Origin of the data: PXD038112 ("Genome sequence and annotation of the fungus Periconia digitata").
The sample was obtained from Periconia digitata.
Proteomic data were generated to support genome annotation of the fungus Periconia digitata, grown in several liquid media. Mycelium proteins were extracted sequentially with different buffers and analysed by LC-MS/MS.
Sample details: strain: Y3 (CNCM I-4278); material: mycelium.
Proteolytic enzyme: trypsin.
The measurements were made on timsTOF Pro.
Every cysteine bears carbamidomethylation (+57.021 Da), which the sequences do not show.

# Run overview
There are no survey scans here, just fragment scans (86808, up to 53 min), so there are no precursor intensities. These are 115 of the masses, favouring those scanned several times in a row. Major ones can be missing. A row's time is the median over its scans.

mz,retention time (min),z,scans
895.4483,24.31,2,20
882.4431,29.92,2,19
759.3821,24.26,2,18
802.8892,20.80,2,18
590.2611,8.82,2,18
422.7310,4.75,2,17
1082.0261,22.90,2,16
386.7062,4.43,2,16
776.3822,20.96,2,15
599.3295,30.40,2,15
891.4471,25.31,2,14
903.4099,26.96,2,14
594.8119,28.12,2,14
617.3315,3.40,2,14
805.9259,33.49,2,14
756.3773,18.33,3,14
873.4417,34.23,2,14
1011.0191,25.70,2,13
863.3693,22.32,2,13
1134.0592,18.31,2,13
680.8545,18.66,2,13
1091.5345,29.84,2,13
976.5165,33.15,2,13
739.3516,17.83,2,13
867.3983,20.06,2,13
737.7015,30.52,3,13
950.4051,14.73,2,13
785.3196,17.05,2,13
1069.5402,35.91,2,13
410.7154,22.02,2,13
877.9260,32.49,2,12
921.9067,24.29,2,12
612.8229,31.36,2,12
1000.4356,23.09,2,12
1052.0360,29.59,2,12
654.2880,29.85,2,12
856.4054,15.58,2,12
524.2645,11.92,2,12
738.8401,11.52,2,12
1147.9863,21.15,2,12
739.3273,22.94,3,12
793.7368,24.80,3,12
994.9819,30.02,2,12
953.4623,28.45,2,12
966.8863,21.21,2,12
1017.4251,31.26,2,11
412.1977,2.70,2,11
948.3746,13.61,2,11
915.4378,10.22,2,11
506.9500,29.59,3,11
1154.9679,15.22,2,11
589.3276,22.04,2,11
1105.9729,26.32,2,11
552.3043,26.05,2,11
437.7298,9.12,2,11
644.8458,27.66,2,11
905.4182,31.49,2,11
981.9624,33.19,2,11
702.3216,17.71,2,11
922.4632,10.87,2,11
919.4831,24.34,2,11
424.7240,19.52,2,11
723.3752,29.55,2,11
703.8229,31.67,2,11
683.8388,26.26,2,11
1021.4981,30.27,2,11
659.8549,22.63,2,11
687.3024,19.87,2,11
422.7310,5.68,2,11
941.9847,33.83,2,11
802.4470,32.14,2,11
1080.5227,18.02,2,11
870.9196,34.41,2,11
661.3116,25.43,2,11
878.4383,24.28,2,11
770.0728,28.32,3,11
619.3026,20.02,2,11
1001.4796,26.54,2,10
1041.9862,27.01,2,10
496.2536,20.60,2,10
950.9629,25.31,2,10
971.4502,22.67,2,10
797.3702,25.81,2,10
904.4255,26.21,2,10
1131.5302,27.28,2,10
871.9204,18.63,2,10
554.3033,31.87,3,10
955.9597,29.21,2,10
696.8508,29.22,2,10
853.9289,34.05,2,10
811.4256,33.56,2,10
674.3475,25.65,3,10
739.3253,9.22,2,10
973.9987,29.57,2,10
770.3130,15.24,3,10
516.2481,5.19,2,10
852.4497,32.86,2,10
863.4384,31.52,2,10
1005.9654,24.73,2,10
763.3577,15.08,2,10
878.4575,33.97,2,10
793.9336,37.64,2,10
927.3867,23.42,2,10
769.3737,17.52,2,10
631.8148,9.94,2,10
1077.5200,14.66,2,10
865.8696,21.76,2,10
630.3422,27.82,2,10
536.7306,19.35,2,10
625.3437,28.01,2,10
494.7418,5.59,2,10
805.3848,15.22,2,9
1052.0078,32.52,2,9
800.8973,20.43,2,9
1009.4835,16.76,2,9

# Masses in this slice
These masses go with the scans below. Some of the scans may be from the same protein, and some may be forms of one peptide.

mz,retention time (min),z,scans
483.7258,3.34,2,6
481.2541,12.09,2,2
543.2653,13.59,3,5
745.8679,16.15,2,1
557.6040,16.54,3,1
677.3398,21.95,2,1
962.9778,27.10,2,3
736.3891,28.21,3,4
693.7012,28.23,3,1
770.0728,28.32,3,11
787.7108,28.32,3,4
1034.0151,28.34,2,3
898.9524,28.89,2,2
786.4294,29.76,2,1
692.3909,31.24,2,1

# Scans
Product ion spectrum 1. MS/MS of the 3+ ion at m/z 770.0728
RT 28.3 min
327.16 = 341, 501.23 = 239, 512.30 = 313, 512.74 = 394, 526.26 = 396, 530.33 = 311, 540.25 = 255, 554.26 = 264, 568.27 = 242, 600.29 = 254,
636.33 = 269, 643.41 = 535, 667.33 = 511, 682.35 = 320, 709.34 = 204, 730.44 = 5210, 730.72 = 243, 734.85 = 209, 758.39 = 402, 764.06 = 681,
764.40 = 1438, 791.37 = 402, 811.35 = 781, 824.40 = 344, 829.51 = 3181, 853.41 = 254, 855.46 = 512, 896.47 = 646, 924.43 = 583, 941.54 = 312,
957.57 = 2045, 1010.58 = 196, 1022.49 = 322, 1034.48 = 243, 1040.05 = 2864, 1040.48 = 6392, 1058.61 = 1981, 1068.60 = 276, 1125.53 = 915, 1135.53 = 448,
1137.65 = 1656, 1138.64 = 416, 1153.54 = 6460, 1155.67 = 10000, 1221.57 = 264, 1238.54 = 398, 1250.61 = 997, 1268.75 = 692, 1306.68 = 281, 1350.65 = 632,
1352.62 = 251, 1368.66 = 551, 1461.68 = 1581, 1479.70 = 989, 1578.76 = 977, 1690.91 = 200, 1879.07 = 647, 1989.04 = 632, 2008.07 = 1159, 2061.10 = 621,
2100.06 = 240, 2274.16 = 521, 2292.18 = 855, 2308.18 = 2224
Matched peaks: 530.33 is y5 | 643.41 is y6 | 730.44 is y7 | 829.51 is y8 | 957.57 is y9 | 1058.61 is y10 | 1155.67 is y11 | 1268.75 is y12 | 2008.07 is y19 | 1040.05 is y20^2 | 501.23 is b5 | 600.29 is b6 | 1153.54 is b11 | 1479.70 is b14 | 1578.76 is b15 | 1137.65 is y11-H2O | 1138.64 is y11-NH3 | 1690.91 is y16-H2O | 2061.10 is y20-H2O | 1135.53 is b11-H2O | 568.27 is b11-H2O^2 | 667.33 is b13-H2O^2 | 1461.68 is b14-H2O | 824.40 is b16-H2O^2 | 764.06 is precursor-H2O^3 | 764.40 is precursor-NH3^3
Suggested sequence: TQAEAVHTSDIPTQVSLQAAIK
Conf.: 0.99
Source protein: Superoxide dismutase (PDIGIT_LOCUS9213, A0A9W4UK25)

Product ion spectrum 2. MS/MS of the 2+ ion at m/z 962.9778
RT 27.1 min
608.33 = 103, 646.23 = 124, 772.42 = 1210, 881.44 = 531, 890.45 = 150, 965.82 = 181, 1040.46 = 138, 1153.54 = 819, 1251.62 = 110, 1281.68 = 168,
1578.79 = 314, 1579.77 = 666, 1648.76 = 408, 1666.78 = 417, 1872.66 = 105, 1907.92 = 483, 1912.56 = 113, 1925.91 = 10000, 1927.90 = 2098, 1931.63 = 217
Relative to scan 1, the neutral mass is about 383.26 Da lighter. The peaks in common include that scan's b11 and b15. Moved by the same mass: that scan's y11 to 772.42 (y7 here).
Matched peaks: 772.42 is y7 | 1040.46 is b10 | 1153.54 is b11 | 1578.79 is b15 | 1648.76 is b16-NH3 | 881.44 is b17-NH3^2
Suggested sequence: TQAEAVHTSDIPTQVSLQ
Conf.: 0.60
Source protein: Superoxide dismutase (PDIGIT_LOCUS9213, A0A9W4UK25), if the peptide is right

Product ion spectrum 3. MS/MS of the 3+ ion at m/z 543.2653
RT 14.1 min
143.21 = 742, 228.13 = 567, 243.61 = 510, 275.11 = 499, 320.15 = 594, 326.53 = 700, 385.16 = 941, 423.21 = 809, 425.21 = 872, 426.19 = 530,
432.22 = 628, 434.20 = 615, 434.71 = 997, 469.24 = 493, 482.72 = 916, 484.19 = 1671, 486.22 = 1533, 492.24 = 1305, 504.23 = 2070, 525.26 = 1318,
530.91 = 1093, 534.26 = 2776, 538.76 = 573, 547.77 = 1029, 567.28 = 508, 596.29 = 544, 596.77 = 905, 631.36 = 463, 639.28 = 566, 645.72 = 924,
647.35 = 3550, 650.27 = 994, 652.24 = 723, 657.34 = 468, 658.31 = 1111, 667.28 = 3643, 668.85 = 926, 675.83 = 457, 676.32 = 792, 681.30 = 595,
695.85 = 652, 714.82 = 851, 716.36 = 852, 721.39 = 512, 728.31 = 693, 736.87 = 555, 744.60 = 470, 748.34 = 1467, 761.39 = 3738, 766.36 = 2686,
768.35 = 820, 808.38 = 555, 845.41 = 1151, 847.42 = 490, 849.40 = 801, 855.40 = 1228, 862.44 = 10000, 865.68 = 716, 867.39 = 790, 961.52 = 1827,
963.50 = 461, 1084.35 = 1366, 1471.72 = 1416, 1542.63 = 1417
Matched peaks: 534.26 is y5 | 647.35 is y6 | 761.39 is y7 | 862.44 is y8 | 961.52 is y9 | 504.23 is b4 | 667.28 is b5 | 766.36 is b6 | 867.39 is b7 | 434.20 is b7^2 | 547.77 is b9^2 | 675.83 is b12^2 | 845.41 is y8-NH3 | 423.21 is y8-NH3^2 | 736.87 is y13-H2O^2 | 486.22 is b4-H2O | 243.61 is b4-H2O^2 | 650.27 is b5-NH3 | 748.34 is b6-H2O | 849.40 is b7-H2O | 425.21 is b7-H2O^2 | 482.72 is b8-NH3^2 | 538.76 is b9-H2O^2 | 492.24 is int QTYV
Suggested sequence: HHQTYVTNLNAAMK
Conf.: 0.99
Source protein: Superoxide dismutase (PDIGIT_LOCUS9213, A0A9W4UK25)

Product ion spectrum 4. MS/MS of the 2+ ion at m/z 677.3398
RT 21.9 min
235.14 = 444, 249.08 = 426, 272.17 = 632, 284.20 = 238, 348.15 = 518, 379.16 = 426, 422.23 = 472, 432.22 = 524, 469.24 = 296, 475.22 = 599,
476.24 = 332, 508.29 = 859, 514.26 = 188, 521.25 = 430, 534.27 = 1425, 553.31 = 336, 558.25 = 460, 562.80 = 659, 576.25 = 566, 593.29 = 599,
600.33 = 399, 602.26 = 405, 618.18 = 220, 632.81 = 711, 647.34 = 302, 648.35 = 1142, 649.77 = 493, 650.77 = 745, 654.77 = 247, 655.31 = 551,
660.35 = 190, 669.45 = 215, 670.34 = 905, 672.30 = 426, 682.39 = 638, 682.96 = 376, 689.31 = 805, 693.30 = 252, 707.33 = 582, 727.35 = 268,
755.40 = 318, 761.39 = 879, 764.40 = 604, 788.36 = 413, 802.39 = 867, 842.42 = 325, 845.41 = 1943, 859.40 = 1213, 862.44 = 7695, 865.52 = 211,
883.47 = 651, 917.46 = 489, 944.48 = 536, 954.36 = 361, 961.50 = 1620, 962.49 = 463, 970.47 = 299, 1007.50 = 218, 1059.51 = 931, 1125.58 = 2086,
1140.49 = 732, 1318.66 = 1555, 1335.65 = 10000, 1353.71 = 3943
Compared with scan 3, the neutral mass is about 274.11 Da lighter. Recurring here: scan 3's y5, y6, y7, y8 and y9. Moved by the same mass: that scan's b7 to 593.29 (b5 here).
Matched peaks: 534.27 is y5 | 647.34 is y6 | 761.39 is y7 | 862.44 is y8 | 961.50 is y9 | 562.80 is y10^2 | 593.29 is b5 | 707.33 is b6 | 845.41 is y8-NH3 | 944.48 is y9-NH3 | 475.22 is b4-NH3 | 576.25 is b5-NH3 | 689.31 is b6-H2O | 802.39 is b7-H2O | 1059.51 is b10-NH3
Suggested sequence: QTYVTNLNAAMK
Conf.: 0.99
Source protein: Superoxide dismutase (PDIGIT_LOCUS9213, A0A9W4UK25)

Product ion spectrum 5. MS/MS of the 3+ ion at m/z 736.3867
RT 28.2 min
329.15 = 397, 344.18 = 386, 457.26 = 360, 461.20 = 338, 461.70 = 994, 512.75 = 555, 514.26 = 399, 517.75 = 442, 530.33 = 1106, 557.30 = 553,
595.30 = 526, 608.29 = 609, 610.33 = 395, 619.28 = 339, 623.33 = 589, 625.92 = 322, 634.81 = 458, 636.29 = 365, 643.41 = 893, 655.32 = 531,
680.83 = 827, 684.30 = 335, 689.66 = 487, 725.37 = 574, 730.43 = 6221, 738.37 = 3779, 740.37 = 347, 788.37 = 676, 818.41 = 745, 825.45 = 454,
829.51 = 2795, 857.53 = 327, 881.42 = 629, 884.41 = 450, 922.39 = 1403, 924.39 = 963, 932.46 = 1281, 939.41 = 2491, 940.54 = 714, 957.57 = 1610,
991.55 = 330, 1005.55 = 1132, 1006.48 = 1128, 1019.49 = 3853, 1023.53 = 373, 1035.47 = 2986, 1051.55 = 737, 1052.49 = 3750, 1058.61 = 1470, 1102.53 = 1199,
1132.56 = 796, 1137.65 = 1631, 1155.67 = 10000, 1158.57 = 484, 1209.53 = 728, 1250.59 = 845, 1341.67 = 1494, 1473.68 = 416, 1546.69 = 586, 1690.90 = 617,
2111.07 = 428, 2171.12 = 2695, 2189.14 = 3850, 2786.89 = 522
Against scan 1, this peptide measures about 101.06 Da lighter. The peaks in common include that scan's y5, y6, y7, y8, y9, y10 and y11. Shifted by that mass: that scan's b11 to 1052.49 (b10 here).
Matched peaks: 530.33 is y5 | 643.41 is y6 | 730.43 is y7 | 829.51 is y8 | 957.57 is y9 | 1058.61 is y10 | 1155.67 is y11 | 329.15 is b3 | 636.29 is b6 | 939.41 is b9 | 1052.49 is b10 | 1250.59 is b12 | 940.54 is y9-NH3 | 1137.65 is y11-H2O | 1690.90 is y16-H2O | 619.28 is b6-NH3 | 922.39 is b9-NH3 | 461.20 is b9-H2O^2 | 461.70 is b9-NH3^2 | 1035.47 is b10-NH3 | 517.75 is b10-H2O^2 | 680.83 is b13-H2O^2
Suggested sequence: QAEAVHTSDIPTQVSLQAAIK
Conf.: 0.90
Source protein: Superoxide dismutase (PDIGIT_LOCUS9213, A0A9W4UK25)

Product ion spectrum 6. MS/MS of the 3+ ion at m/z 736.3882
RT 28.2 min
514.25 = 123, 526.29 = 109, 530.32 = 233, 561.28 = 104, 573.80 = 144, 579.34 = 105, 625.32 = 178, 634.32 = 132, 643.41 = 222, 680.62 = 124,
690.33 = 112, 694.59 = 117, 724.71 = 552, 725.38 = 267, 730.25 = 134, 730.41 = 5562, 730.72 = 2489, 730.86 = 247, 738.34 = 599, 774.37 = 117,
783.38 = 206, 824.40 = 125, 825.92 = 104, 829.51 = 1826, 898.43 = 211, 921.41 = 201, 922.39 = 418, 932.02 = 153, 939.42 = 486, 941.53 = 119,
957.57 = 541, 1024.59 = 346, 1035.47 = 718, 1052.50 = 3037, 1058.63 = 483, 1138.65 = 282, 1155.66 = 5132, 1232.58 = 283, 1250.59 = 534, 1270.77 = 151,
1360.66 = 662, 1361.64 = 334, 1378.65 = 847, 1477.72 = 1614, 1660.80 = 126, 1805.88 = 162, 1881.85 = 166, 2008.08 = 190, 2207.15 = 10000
The same precursor as scan 5 and at about the same time. The peaks in common include that scan's b10, b12, y5, y6, y8, y9, y10 and y11.
Matched peaks: 530.32 is y5 | 643.41 is y6 | 829.51 is y8 | 957.57 is y9 | 1058.63 is y10 | 1155.66 is y11 | 2008.08 is y19 | 824.40 is b8 | 939.42 is b9 | 1052.50 is b10 | 1250.59 is b12 | 1378.65 is b13 | 1477.72 is b14 | 1805.88 is b17 | 1138.65 is y11-NH3 | 921.41 is b9-H2O | 922.39 is b9-NH3 | 1035.47 is b10-NH3 | 1232.58 is b12-H2O | 1360.66 is b13-H2O | 1361.64 is b13-NH3 | 730.86 is b14-NH3^2 | 774.37 is b15-NH3^2 | 1660.80 is b16-NH3 | 730.72 is precursor-NH3^3 | 2207.15 is precursor
Suggested sequence: QAEAVHTSDIPTQVSLQAAIK
Conf.: 0.99
Source protein: Superoxide dismutase (PDIGIT_LOCUS9213, A0A9W4UK25)

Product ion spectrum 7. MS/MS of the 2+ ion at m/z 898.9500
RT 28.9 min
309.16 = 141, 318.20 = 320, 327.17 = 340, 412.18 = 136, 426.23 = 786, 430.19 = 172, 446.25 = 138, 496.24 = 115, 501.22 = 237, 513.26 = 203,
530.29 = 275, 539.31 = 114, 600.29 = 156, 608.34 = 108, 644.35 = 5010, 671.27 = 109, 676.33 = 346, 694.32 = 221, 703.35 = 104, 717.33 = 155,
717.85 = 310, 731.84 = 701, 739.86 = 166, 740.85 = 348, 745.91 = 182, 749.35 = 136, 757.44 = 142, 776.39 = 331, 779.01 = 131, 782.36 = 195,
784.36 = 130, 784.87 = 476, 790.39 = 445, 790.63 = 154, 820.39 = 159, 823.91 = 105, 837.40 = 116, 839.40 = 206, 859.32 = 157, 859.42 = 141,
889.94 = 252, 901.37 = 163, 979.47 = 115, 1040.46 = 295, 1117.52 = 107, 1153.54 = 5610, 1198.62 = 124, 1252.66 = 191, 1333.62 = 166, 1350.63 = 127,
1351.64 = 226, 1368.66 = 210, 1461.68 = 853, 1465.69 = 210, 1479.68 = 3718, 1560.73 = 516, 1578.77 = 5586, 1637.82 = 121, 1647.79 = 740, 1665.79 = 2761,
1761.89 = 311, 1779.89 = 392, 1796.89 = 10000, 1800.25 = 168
Relative to scan 1, this peptide measures about 511.31 Da lighter. Shared peaks include that scan's b5, b6, b11, b14 and b15. Shifted by that mass: scan 1's y8 to 318.20 (y3 here), y9 to 446.25 (y4 here), y11 to 644.35 (y6 here), y12 to 757.44 (y7 here).
Matched peaks: 318.20 is y3 | 446.25 is y4 | 644.35 is y6 | 757.44 is y7 | 430.19 is b4 | 501.22 is b5 | 600.29 is b6 | 1040.46 is b10 | 1153.54 is b11 | 1351.64 is b13 | 676.33 is b13^2 | 1479.68 is b14 | 1578.77 is b15 | 1665.79 is b16 | 739.86 is y14-H2O^2 | 839.40 is y16-H2O^2 | 412.18 is b4-H2O | 820.39 is b8-H2O | 1333.62 is b13-H2O | 1461.68 is b14-H2O | 731.84 is b14-NH3^2 | 1560.73 is b15-H2O | 1647.79 is b16-H2O | 889.94 is precursor-H2O^2 | 1796.89 is precursor | 426.23 is int PTQV
Suggested sequence: TQAEAVHTSDIPTQVSL
Conf.: 0.99
Source protein: Superoxide dismutase (PDIGIT_LOCUS9213, A0A9W4UK25)

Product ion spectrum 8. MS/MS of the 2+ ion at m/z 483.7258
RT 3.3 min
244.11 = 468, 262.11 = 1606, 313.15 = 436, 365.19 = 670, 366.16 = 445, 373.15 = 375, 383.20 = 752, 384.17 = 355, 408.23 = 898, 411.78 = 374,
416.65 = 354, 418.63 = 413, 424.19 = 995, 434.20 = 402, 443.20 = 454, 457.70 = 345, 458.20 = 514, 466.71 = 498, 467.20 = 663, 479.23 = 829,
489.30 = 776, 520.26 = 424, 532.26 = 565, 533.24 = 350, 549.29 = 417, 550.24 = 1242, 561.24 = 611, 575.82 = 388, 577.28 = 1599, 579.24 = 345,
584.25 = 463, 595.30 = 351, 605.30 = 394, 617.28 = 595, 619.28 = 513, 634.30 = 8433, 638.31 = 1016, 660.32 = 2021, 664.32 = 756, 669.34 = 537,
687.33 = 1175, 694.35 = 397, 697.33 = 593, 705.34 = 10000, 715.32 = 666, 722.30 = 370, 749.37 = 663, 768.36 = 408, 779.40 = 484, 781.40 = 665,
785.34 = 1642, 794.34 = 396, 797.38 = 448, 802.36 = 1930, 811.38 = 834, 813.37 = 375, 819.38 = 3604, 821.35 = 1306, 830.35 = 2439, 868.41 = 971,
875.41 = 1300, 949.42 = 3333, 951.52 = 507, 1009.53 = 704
Matched peaks: 383.20 is y3 | 520.26 is y4 | 577.28 is y5 | 634.30 is y6 | 705.34 is y7 | 819.38 is y8 | 262.11 is b2 | 584.25 is b6 | 697.33 is b7 | 811.38 is b8 | 365.19 is y3-H2O | 617.28 is y6-NH3 | 802.36 is y8-NH3 | 244.11 is b2-H2O | 373.15 is b4-NH3 | 794.34 is b8-NH3
Suggested sequence: FNAGGHINH
Conf.: 0.99
Source protein: Superoxide dismutase (PDIGIT_LOCUS9213, A0A9W4UK25)

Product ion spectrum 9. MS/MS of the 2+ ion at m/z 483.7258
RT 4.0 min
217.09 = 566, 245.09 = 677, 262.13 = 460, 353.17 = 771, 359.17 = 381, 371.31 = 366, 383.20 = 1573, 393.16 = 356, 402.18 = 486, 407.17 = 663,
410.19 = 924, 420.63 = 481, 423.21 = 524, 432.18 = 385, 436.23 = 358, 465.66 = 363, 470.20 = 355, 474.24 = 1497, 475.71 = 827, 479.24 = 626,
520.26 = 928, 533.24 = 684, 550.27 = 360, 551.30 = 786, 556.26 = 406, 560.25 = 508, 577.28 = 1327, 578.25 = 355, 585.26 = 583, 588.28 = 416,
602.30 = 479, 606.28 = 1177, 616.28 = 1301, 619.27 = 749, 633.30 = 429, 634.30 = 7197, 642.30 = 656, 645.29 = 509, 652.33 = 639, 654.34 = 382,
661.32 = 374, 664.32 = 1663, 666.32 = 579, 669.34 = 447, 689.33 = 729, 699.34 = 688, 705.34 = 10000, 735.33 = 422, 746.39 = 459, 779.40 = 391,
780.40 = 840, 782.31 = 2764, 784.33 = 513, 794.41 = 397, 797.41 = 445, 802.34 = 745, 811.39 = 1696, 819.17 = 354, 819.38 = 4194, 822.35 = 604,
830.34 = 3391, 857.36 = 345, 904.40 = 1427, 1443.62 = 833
The same precursor as scan 8. Recurring here: that scan's b8, y3, y4, y5, y6, y7 and y8.
Matched peaks: 383.20 is y3 | 520.26 is y4 | 577.28 is y5 | 634.30 is y6 | 705.34 is y7 | 353.17 is y7^2 | 819.38 is y8 | 410.19 is y8^2 | 811.39 is b8 | 560.25 is y5-NH3 | 802.34 is y8-NH3 | 245.09 is b2-NH3
Suggested sequence: FNAGGHINH
Conf.: 0.99
Source protein: Superoxide dismutase (PDIGIT_LOCUS9213, A0A9W4UK25)

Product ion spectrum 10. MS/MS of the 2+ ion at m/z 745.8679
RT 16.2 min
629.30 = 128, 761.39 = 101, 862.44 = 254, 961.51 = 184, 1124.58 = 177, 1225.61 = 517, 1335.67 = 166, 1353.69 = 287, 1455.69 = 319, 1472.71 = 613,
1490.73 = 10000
Against scan 3, this peptide measures about 137.05 Da lighter. Shared peaks include that scan's y7, y8 and y9. Shifted by that mass: that scan's b6 to 629.30 (b5 here).
Matched peaks: 761.39 is y7 | 862.44 is y8 | 961.51 is y9 | 1124.58 is y10 | 1225.61 is y11 | 1353.69 is y12 | 629.30 is b5 | 1335.67 is y12-H2O | 1490.73 is precursor
Suggested sequence: HQTYVTNLNAAMK
Conf.: 0.90
Source protein: Superoxide dismutase (PDIGIT_LOCUS9213, A0A9W4UK25)

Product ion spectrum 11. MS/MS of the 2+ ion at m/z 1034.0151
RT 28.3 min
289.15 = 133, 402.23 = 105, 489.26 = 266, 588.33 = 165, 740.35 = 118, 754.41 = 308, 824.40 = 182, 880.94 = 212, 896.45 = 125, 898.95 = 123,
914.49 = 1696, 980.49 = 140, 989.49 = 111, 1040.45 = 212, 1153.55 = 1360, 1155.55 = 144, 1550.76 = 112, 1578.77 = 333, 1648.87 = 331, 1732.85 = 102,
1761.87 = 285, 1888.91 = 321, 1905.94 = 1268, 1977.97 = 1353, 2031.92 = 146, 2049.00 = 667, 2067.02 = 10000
Against scan 1, the neutral mass is about 241.18 Da lighter. The peaks in common include that scan's b11 and b15. Moved by the same mass: scan 1's y5 to 289.15 (y3 here), y6 to 402.23 (y4 here), y7 to 489.26 (y5 here), y8 to 588.33 (y6 here), y11 to 914.49 (y9 here).
Matched peaks: 289.15 is y3 | 402.23 is y4 | 489.26 is y5 | 588.33 is y6 | 914.49 is y9 | 1040.45 is b10 | 1153.55 is b11 | 740.35 is b14^2 | 1578.77 is b15 | 1977.97 is b19 | 989.49 is b19^2 | 824.40 is b16-H2O^2 | 1761.87 is b17-NH3 | 880.94 is b17-H2O^2 | 1888.91 is b18-H2O | 980.49 is b19-H2O^2 | 1550.76 is a15 | 2067.02 is precursor
Suggested sequence: TQAEAVHTSDIPTQVSLQAA
Conf.: 0.90
Source protein: Superoxide dismutase (PDIGIT_LOCUS9213, A0A9W4UK25)

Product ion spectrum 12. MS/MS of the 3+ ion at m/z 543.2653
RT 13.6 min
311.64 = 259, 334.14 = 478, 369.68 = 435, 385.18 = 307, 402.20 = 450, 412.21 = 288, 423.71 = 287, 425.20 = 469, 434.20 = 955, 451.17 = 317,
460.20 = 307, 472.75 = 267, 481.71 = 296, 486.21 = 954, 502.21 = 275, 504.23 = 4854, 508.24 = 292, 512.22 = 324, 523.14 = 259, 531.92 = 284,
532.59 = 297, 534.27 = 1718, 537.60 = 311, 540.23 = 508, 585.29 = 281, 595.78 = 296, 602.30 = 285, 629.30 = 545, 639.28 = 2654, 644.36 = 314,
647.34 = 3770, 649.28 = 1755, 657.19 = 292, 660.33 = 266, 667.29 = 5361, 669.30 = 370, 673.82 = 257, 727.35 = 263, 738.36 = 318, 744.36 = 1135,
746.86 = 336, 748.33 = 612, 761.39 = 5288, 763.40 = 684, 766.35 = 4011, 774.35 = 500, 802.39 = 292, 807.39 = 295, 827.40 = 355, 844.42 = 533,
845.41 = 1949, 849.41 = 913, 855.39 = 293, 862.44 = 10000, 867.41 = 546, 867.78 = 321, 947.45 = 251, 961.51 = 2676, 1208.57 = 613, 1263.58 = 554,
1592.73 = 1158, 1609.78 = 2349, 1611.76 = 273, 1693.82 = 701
The same precursor as scan 3 and at about the same time. The peaks in common include scan 3's b5, b6, b7^2, y5, y6, y7, y8 and y9.
Matched peaks: 534.27 is y5 | 647.34 is y6 | 761.39 is y7 | 862.44 is y8 | 961.51 is y9 | 504.23 is b4 | 667.29 is b5 | 334.14 is b5^2 | 766.35 is b6 | 867.41 is b7 | 434.20 is b7^2 | 1208.57 is b10 | 744.36 is y7-NH3 | 844.42 is y8-H2O | 845.41 is y8-NH3 | 486.21 is b4-H2O | 649.28 is b5-H2O | 748.33 is b6-H2O | 425.20 is b7-H2O^2 | 595.78 is b10-H2O^2 | 738.36 is a6
Suggested sequence: HHQTYVTNLNAAMK
Conf.: 0.90
Source protein: Superoxide dismutase (PDIGIT_LOCUS9213, A0A9W4UK25)

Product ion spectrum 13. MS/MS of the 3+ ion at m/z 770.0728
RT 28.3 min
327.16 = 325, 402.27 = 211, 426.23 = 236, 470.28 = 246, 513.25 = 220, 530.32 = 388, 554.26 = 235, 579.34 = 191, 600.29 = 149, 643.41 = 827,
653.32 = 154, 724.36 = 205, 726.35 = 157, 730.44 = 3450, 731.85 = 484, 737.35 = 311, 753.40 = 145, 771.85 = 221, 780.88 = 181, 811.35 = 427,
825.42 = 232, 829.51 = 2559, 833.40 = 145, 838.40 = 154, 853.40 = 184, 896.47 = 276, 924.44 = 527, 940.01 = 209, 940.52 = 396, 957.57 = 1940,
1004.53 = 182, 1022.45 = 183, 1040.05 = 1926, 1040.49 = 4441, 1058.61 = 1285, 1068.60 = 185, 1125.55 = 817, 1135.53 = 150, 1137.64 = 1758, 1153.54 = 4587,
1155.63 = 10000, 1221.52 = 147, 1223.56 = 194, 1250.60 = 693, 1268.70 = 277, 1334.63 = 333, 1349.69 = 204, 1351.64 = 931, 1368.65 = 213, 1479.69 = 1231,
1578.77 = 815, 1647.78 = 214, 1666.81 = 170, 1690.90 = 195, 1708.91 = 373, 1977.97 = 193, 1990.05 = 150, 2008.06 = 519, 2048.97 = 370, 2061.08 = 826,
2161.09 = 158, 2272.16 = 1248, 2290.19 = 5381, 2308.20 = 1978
The same precursor as scan 1 and at about the same time. Recurring here: scan 1's y5, y6, y7, y8, y9, y10, y19 and y20^2.
Matched peaks: 402.27 is y4 | 530.32 is y5 | 643.41 is y6 | 730.44 is y7 | 829.51 is y8 | 957.57 is y9 | 1058.61 is y10 | 1708.91 is y16 | 940.01 is y18^2 | 2008.06 is y19 | 1004.53 is y19^2 | 1040.05 is y20^2 | 600.29 is b6 | 737.35 is b7 | 838.40 is b8 | 1153.54 is b11 | 1250.60 is b12 | 1351.64 is b13 | 1479.69 is b14 | 1578.77 is b15 | 833.40 is b16^2 | 1977.97 is b19 | 470.28 is y9-H2O^2 | 1690.90 is y16-H2O | 1990.05 is y19-H2O | 2061.08 is y20-H2O | 1022.45 is b10-H2O | 1135.53 is b11-H2O | 780.88 is b15-H2O^2 | 1647.78 is b16-H2O | 2308.20 is precursor | 426.23 is int PTQV
Suggested sequence: TQAEAVHTSDIPTQVSLQAAIK
Conf.: 0.99
Source protein: Superoxide dismutase (PDIGIT_LOCUS9213, A0A9W4UK25)

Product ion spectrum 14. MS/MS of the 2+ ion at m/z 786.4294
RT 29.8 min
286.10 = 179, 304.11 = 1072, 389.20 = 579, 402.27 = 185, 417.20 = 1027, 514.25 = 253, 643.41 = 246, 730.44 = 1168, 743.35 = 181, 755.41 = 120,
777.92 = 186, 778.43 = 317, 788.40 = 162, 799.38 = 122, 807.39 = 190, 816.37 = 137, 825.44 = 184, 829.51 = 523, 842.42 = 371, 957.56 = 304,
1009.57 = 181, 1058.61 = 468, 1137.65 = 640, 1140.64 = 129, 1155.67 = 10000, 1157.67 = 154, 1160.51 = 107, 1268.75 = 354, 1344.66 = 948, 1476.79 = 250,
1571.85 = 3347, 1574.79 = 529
Against scan 5, the neutral mass is about 635.29 Da lighter. Recurring here: scan 5's y6, y7, y8, y9, y10 and y11. Shifted by that mass: that scan's b9 to 304.11 (b3 here), b10 to 417.20 (b4 here).
Matched peaks: 402.27 is y4 | 643.41 is y6 | 730.44 is y7 | 829.51 is y8 | 957.56 is y9 | 1058.61 is y10 | 1155.67 is y11 | 1268.75 is y12 | 304.11 is b3 | 417.20 is b4 | 514.25 is b5 | 743.35 is b7 | 842.42 is b8 | 1137.65 is y11-H2O | 286.10 is b3-H2O | 389.20 is a4 | 777.92 is precursor-NH3^2 | 1571.85 is precursor
Suggested sequence: TSDIPTQVSLQAAIK
Conf.: 0.99
Source protein: Superoxide dismutase (PDIGIT_LOCUS9213, A0A9W4UK25)

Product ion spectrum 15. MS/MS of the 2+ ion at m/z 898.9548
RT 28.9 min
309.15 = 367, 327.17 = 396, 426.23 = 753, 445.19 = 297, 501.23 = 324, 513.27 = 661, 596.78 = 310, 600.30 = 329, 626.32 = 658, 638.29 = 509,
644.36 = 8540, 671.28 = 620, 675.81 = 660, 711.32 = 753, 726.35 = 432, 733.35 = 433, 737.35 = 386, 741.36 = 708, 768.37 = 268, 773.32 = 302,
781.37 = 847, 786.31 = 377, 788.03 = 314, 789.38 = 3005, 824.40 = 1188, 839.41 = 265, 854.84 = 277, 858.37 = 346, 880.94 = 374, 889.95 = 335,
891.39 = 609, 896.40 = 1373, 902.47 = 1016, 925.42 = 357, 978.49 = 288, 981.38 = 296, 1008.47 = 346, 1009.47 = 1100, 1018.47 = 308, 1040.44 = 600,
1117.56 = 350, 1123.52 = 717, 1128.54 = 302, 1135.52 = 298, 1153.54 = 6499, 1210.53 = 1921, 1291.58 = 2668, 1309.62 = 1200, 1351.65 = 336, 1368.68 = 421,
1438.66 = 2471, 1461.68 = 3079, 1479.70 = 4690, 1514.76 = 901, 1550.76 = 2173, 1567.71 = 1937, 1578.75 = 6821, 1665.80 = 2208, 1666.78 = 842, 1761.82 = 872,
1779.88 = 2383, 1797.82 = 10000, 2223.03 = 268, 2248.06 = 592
Same precursor as scan 7 and at about the same time. The peaks in common include scan 7's b5, b6, b11, b13, b14, b15, b16 and y6.
Matched peaks: 644.36 is y6 | 501.23 is b5 | 600.30 is b6 | 737.35 is b7 | 1153.54 is b11 | 1351.65 is b13 | 1479.70 is b14 | 1578.75 is b15 | 1665.80 is b16 | 1550.76 is y15-NH3 | 839.41 is y16-H2O^2 | 1135.52 is b11-H2O | 1461.68 is b14-H2O | 781.37 is b15-NH3^2 | 824.40 is b16-H2O^2 | 889.95 is precursor-H2O^2 | 309.15 is int PTQ-H2O | 327.17 is int PTQ | 426.23 is int PTQV | 513.27 is int PTQVS
Suggested sequence: TQAEAVHTSDIPTQVSL
Conf.: 0.99
Source protein: Superoxide dismutase (PDIGIT_LOCUS9213, A0A9W4UK25)

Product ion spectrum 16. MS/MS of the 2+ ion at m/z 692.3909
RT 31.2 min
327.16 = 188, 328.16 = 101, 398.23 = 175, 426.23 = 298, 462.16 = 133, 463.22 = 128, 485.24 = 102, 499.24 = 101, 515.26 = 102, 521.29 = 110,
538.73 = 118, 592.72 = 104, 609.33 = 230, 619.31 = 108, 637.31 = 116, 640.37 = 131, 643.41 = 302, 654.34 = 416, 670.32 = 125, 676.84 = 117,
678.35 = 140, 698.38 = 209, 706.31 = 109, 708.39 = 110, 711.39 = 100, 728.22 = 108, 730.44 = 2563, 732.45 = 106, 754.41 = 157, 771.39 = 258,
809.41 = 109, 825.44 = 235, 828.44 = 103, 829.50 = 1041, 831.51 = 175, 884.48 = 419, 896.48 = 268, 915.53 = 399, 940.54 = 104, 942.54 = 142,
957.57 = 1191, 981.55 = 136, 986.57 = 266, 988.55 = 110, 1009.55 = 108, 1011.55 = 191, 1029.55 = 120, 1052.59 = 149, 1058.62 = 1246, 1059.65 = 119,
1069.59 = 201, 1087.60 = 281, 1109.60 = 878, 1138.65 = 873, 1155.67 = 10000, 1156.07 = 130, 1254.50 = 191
Compared with scan 14, this peptide measures about 188.08 Da lighter. Shared peaks include that scan's y6, y7, y8, y9, y10 and y11. Shifted by that mass: scan 14's b8 to 654.34 (b6 here).
Matched peaks: 643.41 is y6 | 730.44 is y7 | 829.50 is y8 | 957.57 is y9 | 1058.62 is y10 | 1155.67 is y11 | 654.34 is b6 | 940.54 is y9-NH3 | 521.29 is y10-NH3^2 | 1138.65 is y11-NH3 | 637.31 is b6-NH3 | 327.16 is int PTQ | 426.23 is int PTQV
Suggested sequence: DIPTQVSLQAAIK
Conf.: 0.99
Source protein: Superoxide dismutase (PDIGIT_LOCUS9213, A0A9W4UK25)

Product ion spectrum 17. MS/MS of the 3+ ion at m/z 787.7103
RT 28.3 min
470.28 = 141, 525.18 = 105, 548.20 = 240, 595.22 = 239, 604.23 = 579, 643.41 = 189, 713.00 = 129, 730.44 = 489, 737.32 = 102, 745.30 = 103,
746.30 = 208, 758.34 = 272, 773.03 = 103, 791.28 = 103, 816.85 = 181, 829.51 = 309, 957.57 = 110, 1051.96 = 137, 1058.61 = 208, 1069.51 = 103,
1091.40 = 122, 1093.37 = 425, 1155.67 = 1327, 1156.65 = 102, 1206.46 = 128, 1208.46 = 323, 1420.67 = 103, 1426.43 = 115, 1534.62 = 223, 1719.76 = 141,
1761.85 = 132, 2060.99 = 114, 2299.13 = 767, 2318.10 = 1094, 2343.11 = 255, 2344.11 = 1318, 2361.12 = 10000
Matched peaks: 643.41 is y6 | 730.44 is y7 | 829.51 is y8 | 957.57 is y9 | 1058.61 is y10 | 1155.67 is y11 | 1761.85 is y16 | 2060.99 is y19 | 1093.37 is b10 | 1206.46 is b11 | 470.28 is y9-H2O^2 | 595.22 is b11-NH3^2 | 2361.12 is precursor
Suggested sequence: TQAEAVHTSDIPTQVSLQAAIK and an iron(III) ion in place of three protons (+52.911 Da), position not fixed by the fragments
Conf.: 0.40
Source protein: Superoxide dismutase (PDIGIT_LOCUS9213, A0A9W4UK25), if the peptide is right

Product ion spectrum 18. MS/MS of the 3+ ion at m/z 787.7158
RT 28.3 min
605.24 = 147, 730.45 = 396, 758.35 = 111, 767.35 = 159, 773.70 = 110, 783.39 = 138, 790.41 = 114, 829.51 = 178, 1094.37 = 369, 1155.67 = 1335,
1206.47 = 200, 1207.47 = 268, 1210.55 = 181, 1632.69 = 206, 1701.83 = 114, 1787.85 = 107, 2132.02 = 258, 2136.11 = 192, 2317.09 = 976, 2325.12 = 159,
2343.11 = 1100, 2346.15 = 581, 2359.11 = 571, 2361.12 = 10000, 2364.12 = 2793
Matched peaks: 730.45 is y7 | 829.51 is y8 | 1155.67 is y11 | 2132.02 is y20 | 1206.47 is b11 | 2361.12 is precursor | 1207.47 is b11 M+1
Suggested sequence: TQAEAVHTSDIPTQVSLQAAIK with an iron(III) ion in place of three protons (+52.911 Da); the site is not settled
Conf.: 0.40
Source protein: Superoxide dismutase (PDIGIT_LOCUS9213, A0A9W4UK25), if the peptide is right

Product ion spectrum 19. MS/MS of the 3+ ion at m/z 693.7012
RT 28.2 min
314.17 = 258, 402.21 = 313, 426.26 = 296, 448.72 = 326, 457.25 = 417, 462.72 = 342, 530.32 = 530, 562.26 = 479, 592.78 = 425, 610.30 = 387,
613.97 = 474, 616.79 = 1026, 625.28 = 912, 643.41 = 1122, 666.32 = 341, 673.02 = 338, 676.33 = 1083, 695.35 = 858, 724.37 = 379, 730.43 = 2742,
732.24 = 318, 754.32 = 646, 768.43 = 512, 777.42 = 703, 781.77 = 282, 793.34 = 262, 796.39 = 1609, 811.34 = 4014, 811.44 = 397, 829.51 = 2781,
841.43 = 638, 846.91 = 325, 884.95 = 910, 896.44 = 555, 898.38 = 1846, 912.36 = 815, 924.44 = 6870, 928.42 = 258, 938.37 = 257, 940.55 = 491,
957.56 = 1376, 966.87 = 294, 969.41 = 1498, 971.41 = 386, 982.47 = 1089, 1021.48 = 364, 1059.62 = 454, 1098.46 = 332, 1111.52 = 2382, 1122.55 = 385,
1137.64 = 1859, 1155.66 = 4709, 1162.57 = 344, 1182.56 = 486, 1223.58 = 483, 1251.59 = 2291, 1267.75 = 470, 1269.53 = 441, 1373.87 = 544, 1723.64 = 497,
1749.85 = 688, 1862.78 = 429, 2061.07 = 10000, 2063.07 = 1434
Compared with scan 5, this peptide measures about 128.06 Da lighter. The peaks in common include that scan's y5, y6, y7, y8, y9 and y11. Moved by the same mass: scan 5's b9 to 811.34 (b8 here), b10 to 924.44 (b9 here), b12 to 1122.55 (b11 here).
Matched peaks: 530.32 is y5 | 643.41 is y6 | 730.43 is y7 | 829.51 is y8 | 957.56 is y9 | 1155.66 is y11 | 811.34 is b8 | 924.44 is b9 | 462.72 is b9^2 | 1021.48 is b10 | 1122.55 is b11 | 940.55 is y9-NH3 | 1137.64 is y11-H2O | 777.42 is y15-H2O^2 | 793.34 is b8-H2O | 616.79 is b12-H2O^2 | 666.32 is b13-H2O^2 | 896.44 is a9
Suggested sequence: AEAVHTSDIPTQVSLQAAIK
Conf.: 0.90
Source protein: Superoxide dismutase (PDIGIT_LOCUS9213, A0A9W4UK25)

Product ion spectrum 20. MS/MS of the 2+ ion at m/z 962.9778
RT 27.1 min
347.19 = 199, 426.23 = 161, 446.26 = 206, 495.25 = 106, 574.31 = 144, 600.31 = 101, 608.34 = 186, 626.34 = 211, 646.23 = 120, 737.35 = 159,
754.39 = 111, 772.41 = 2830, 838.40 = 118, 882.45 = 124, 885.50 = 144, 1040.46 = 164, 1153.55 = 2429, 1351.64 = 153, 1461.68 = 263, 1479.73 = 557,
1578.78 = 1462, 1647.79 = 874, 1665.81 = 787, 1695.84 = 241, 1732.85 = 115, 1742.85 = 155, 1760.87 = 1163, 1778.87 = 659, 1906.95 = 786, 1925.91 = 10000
Against scan 15, the neutral mass is about 128.05 Da heavier. The peaks in common include that scan's b6, b7, b11, b13, b15 and b16. Shifted by that mass: scan 15's y6 to 772.41 (y7 here).
Matched peaks: 347.19 is y3 | 446.26 is y4 | 574.31 is y5 | 772.41 is y7 | 885.50 is y8 | 1695.84 is y16 | 600.31 is b6 | 737.35 is b7 | 838.40 is b8 | 1040.46 is b10 | 1153.55 is b11 | 1351.64 is b13 | 1479.73 is b14 | 1578.78 is b15 | 1665.81 is b16 | 1778.87 is b17 | 754.39 is y7-H2O | 1461.68 is b14-H2O | 1647.79 is b16-H2O | 1760.87 is b17-H2O | 426.23 is int PTQV
Suggested sequence: TQAEAVHTSDIPTQVSLQ
Conf.: 0.99
Source protein: Superoxide dismutase (PDIGIT_LOCUS9213, A0A9W4UK25)

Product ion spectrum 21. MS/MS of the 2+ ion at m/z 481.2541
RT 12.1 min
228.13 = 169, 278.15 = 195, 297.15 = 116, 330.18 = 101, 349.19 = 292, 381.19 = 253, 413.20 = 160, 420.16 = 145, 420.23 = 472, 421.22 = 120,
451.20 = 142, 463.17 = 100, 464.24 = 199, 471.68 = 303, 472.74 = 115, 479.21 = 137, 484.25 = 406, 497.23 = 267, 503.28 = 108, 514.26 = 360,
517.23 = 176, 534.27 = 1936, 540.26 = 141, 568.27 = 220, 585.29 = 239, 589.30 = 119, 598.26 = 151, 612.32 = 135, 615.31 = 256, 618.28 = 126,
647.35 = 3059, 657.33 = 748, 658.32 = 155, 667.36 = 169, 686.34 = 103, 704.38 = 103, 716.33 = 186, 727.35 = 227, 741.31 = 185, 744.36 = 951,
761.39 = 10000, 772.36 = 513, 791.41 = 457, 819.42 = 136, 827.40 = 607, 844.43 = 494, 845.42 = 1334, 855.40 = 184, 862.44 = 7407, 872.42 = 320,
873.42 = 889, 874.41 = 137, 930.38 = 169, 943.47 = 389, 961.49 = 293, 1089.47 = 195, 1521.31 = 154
Against scan 4, this peptide measures about 392.17 Da lighter. The peaks in common include scan 4's y5, y6, y7 and y8.
Matched peaks: 278.15 is y2 | 349.19 is y3 | 420.23 is y4 | 534.27 is y5 | 647.35 is y6 | 761.39 is y7 | 862.44 is y8 | 517.23 is y5-NH3 | 744.36 is y7-NH3 | 844.43 is y8-H2O | 845.42 is y8-NH3 | 297.15 is b3-H2O | 472.74 is precursor-NH3^2 | 228.13 is int NL
Suggested sequence: VTNLNAAMK
Conf.: 0.99
Source protein: Superoxide dismutase (PDIGIT_LOCUS9213, A0A9W4UK25)

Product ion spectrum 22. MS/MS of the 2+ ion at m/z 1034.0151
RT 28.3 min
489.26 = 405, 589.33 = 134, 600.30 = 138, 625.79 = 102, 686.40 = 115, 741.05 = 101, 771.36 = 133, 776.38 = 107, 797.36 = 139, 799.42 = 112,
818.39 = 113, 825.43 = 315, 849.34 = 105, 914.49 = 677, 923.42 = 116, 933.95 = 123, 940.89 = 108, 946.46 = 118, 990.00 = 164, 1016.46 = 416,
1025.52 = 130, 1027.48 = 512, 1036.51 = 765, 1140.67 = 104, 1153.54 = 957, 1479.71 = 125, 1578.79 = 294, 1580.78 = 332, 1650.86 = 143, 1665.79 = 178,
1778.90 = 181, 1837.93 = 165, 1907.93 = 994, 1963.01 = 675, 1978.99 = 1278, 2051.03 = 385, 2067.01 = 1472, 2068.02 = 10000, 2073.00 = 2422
The same precursor as scan 11 and at about the same time. Shared peaks include that scan's b11, b15, y5 and y9.
Matched peaks: 489.26 is y5 | 914.49 is y9 | 1837.93 is y18 | 600.30 is b6 | 1153.54 is b11 | 625.79 is b12^2 | 1479.71 is b14 | 1578.79 is b15 | 1665.79 is b16 | 1778.90 is b17 | 799.42 is y8-H2O | 1025.52 is precursor-NH3^2 | 2067.01 is precursor
Suggested sequence: TQAEAVHTSDIPTQVSLQAA
Conf.: 0.90
Source protein: Superoxide dismutase (PDIGIT_LOCUS9213, A0A9W4UK25)

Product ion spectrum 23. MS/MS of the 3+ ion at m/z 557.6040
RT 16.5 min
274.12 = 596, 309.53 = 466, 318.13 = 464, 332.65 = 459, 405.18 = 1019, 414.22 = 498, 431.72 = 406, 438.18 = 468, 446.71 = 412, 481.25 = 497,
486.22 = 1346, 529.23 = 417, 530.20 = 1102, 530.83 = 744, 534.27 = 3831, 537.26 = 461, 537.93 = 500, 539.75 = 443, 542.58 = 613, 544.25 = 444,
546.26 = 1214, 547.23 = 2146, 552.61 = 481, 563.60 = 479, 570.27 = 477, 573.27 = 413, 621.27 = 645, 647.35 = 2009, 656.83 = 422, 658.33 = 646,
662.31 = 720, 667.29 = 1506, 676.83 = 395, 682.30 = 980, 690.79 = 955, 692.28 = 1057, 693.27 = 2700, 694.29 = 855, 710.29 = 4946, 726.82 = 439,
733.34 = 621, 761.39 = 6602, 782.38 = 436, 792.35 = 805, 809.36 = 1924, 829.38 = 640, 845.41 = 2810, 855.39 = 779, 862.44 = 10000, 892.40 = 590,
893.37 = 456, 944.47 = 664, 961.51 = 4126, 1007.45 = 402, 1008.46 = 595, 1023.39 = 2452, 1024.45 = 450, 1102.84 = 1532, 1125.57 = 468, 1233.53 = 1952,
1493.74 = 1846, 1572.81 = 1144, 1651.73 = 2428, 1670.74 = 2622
Compared with scan 3, this peptide measures about 43.02 Da heavier. The peaks in common include scan 3's y5, y6, y7, y8 and y9. Moved by the same mass: that scan's b4 to 547.23, b5 to 710.29.
Matched peaks: 534.27 is y5 | 647.35 is y6 | 761.39 is y7 | 862.44 is y8 | 431.72 is y8^2 | 961.51 is y9 | 481.25 is y9^2 | 318.13 is b2 | 547.23 is b4 | 274.12 is b4^2 | 710.29 is b5 | 809.36 is b6 | 405.18 is b6^2 | 1024.45 is b8 | 845.41 is y8-NH3 | 944.47 is y9-NH3 | 529.23 is b4-H2O | 692.28 is b5-H2O | 693.27 is b5-NH3 | 792.35 is b6-NH3 | 892.40 is b7-H2O | 893.37 is b7-NH3 | 446.71 is b7-H2O^2 | 1007.45 is b8-NH3 | 682.30 is a5
Suggested sequence: [Carbamyl]-HHQTYVTNLNAAMK
Conf.: 0.80
Source protein: Superoxide dismutase (PDIGIT_LOCUS9213, A0A9W4UK25), if the peptide is right

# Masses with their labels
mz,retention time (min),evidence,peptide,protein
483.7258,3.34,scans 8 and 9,FNAGGHINH,Superoxide dismutase (A0A9W4UK25)
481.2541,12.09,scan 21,VTNLNAAMK,Superoxide dismutase (A0A9W4UK25)
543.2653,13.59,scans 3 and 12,HHQTYVTNLNAAMK,Superoxide dismutase (A0A9W4UK25)
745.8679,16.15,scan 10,HQTYVTNLNAAMK,Superoxide dismutase (A0A9W4UK25)
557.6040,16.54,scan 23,[Carbamyl]-HHQTYVTNLNAAMK (uncertain),"Superoxide dismutase (A0A9W4UK25), if the peptide is right"
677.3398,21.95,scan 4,QTYVTNLNAAMK,Superoxide dismutase (A0A9W4UK25)
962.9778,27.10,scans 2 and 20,TQAEAVHTSDIPTQVSLQ,Superoxide dismutase (A0A9W4UK25)
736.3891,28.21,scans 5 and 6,QAEAVHTSDIPTQVSLQAAIK,Superoxide dismutase (A0A9W4UK25)
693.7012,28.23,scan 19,AEAVHTSDIPTQVSLQAAIK,Superoxide dismutase (A0A9W4UK25)
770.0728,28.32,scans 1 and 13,TQAEAVHTSDIPTQVSLQAAIK,Superoxide dismutase (A0A9W4UK25)
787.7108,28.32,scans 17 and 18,"TQAEAVHTSDIPTQVSLQAAIK, carrying an iron(III) ion in place of three protons (+52.911 Da) at an undetermined site (only a guess)","Superoxide dismutase (A0A9W4UK25), if the peptide is right"
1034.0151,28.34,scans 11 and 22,TQAEAVHTSDIPTQVSLQAA,Superoxide dismutase (A0A9W4UK25)
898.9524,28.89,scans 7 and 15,TQAEAVHTSDIPTQVSL,Superoxide dismutase (A0A9W4UK25)
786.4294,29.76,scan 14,TSDIPTQVSLQAAIK,Superoxide dismutase (A0A9W4UK25)
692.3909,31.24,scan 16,DIPTQVSLQAAIK,Superoxide dismutase (A0A9W4UK25)

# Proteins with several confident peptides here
- Scans 1, 3, 4, 5, 6, 7, 8, 9, 10, 11, 12, 13, 14, 15, 16, 19, 20, 21 and 22: 13 peptides of Superoxide dismutase (PDIGIT_LOCUS9213, A0A9W4UK25). These scans cover residues 66-110 of its 249 residues. Scans 2, 17, 18 and 23 may belong here too.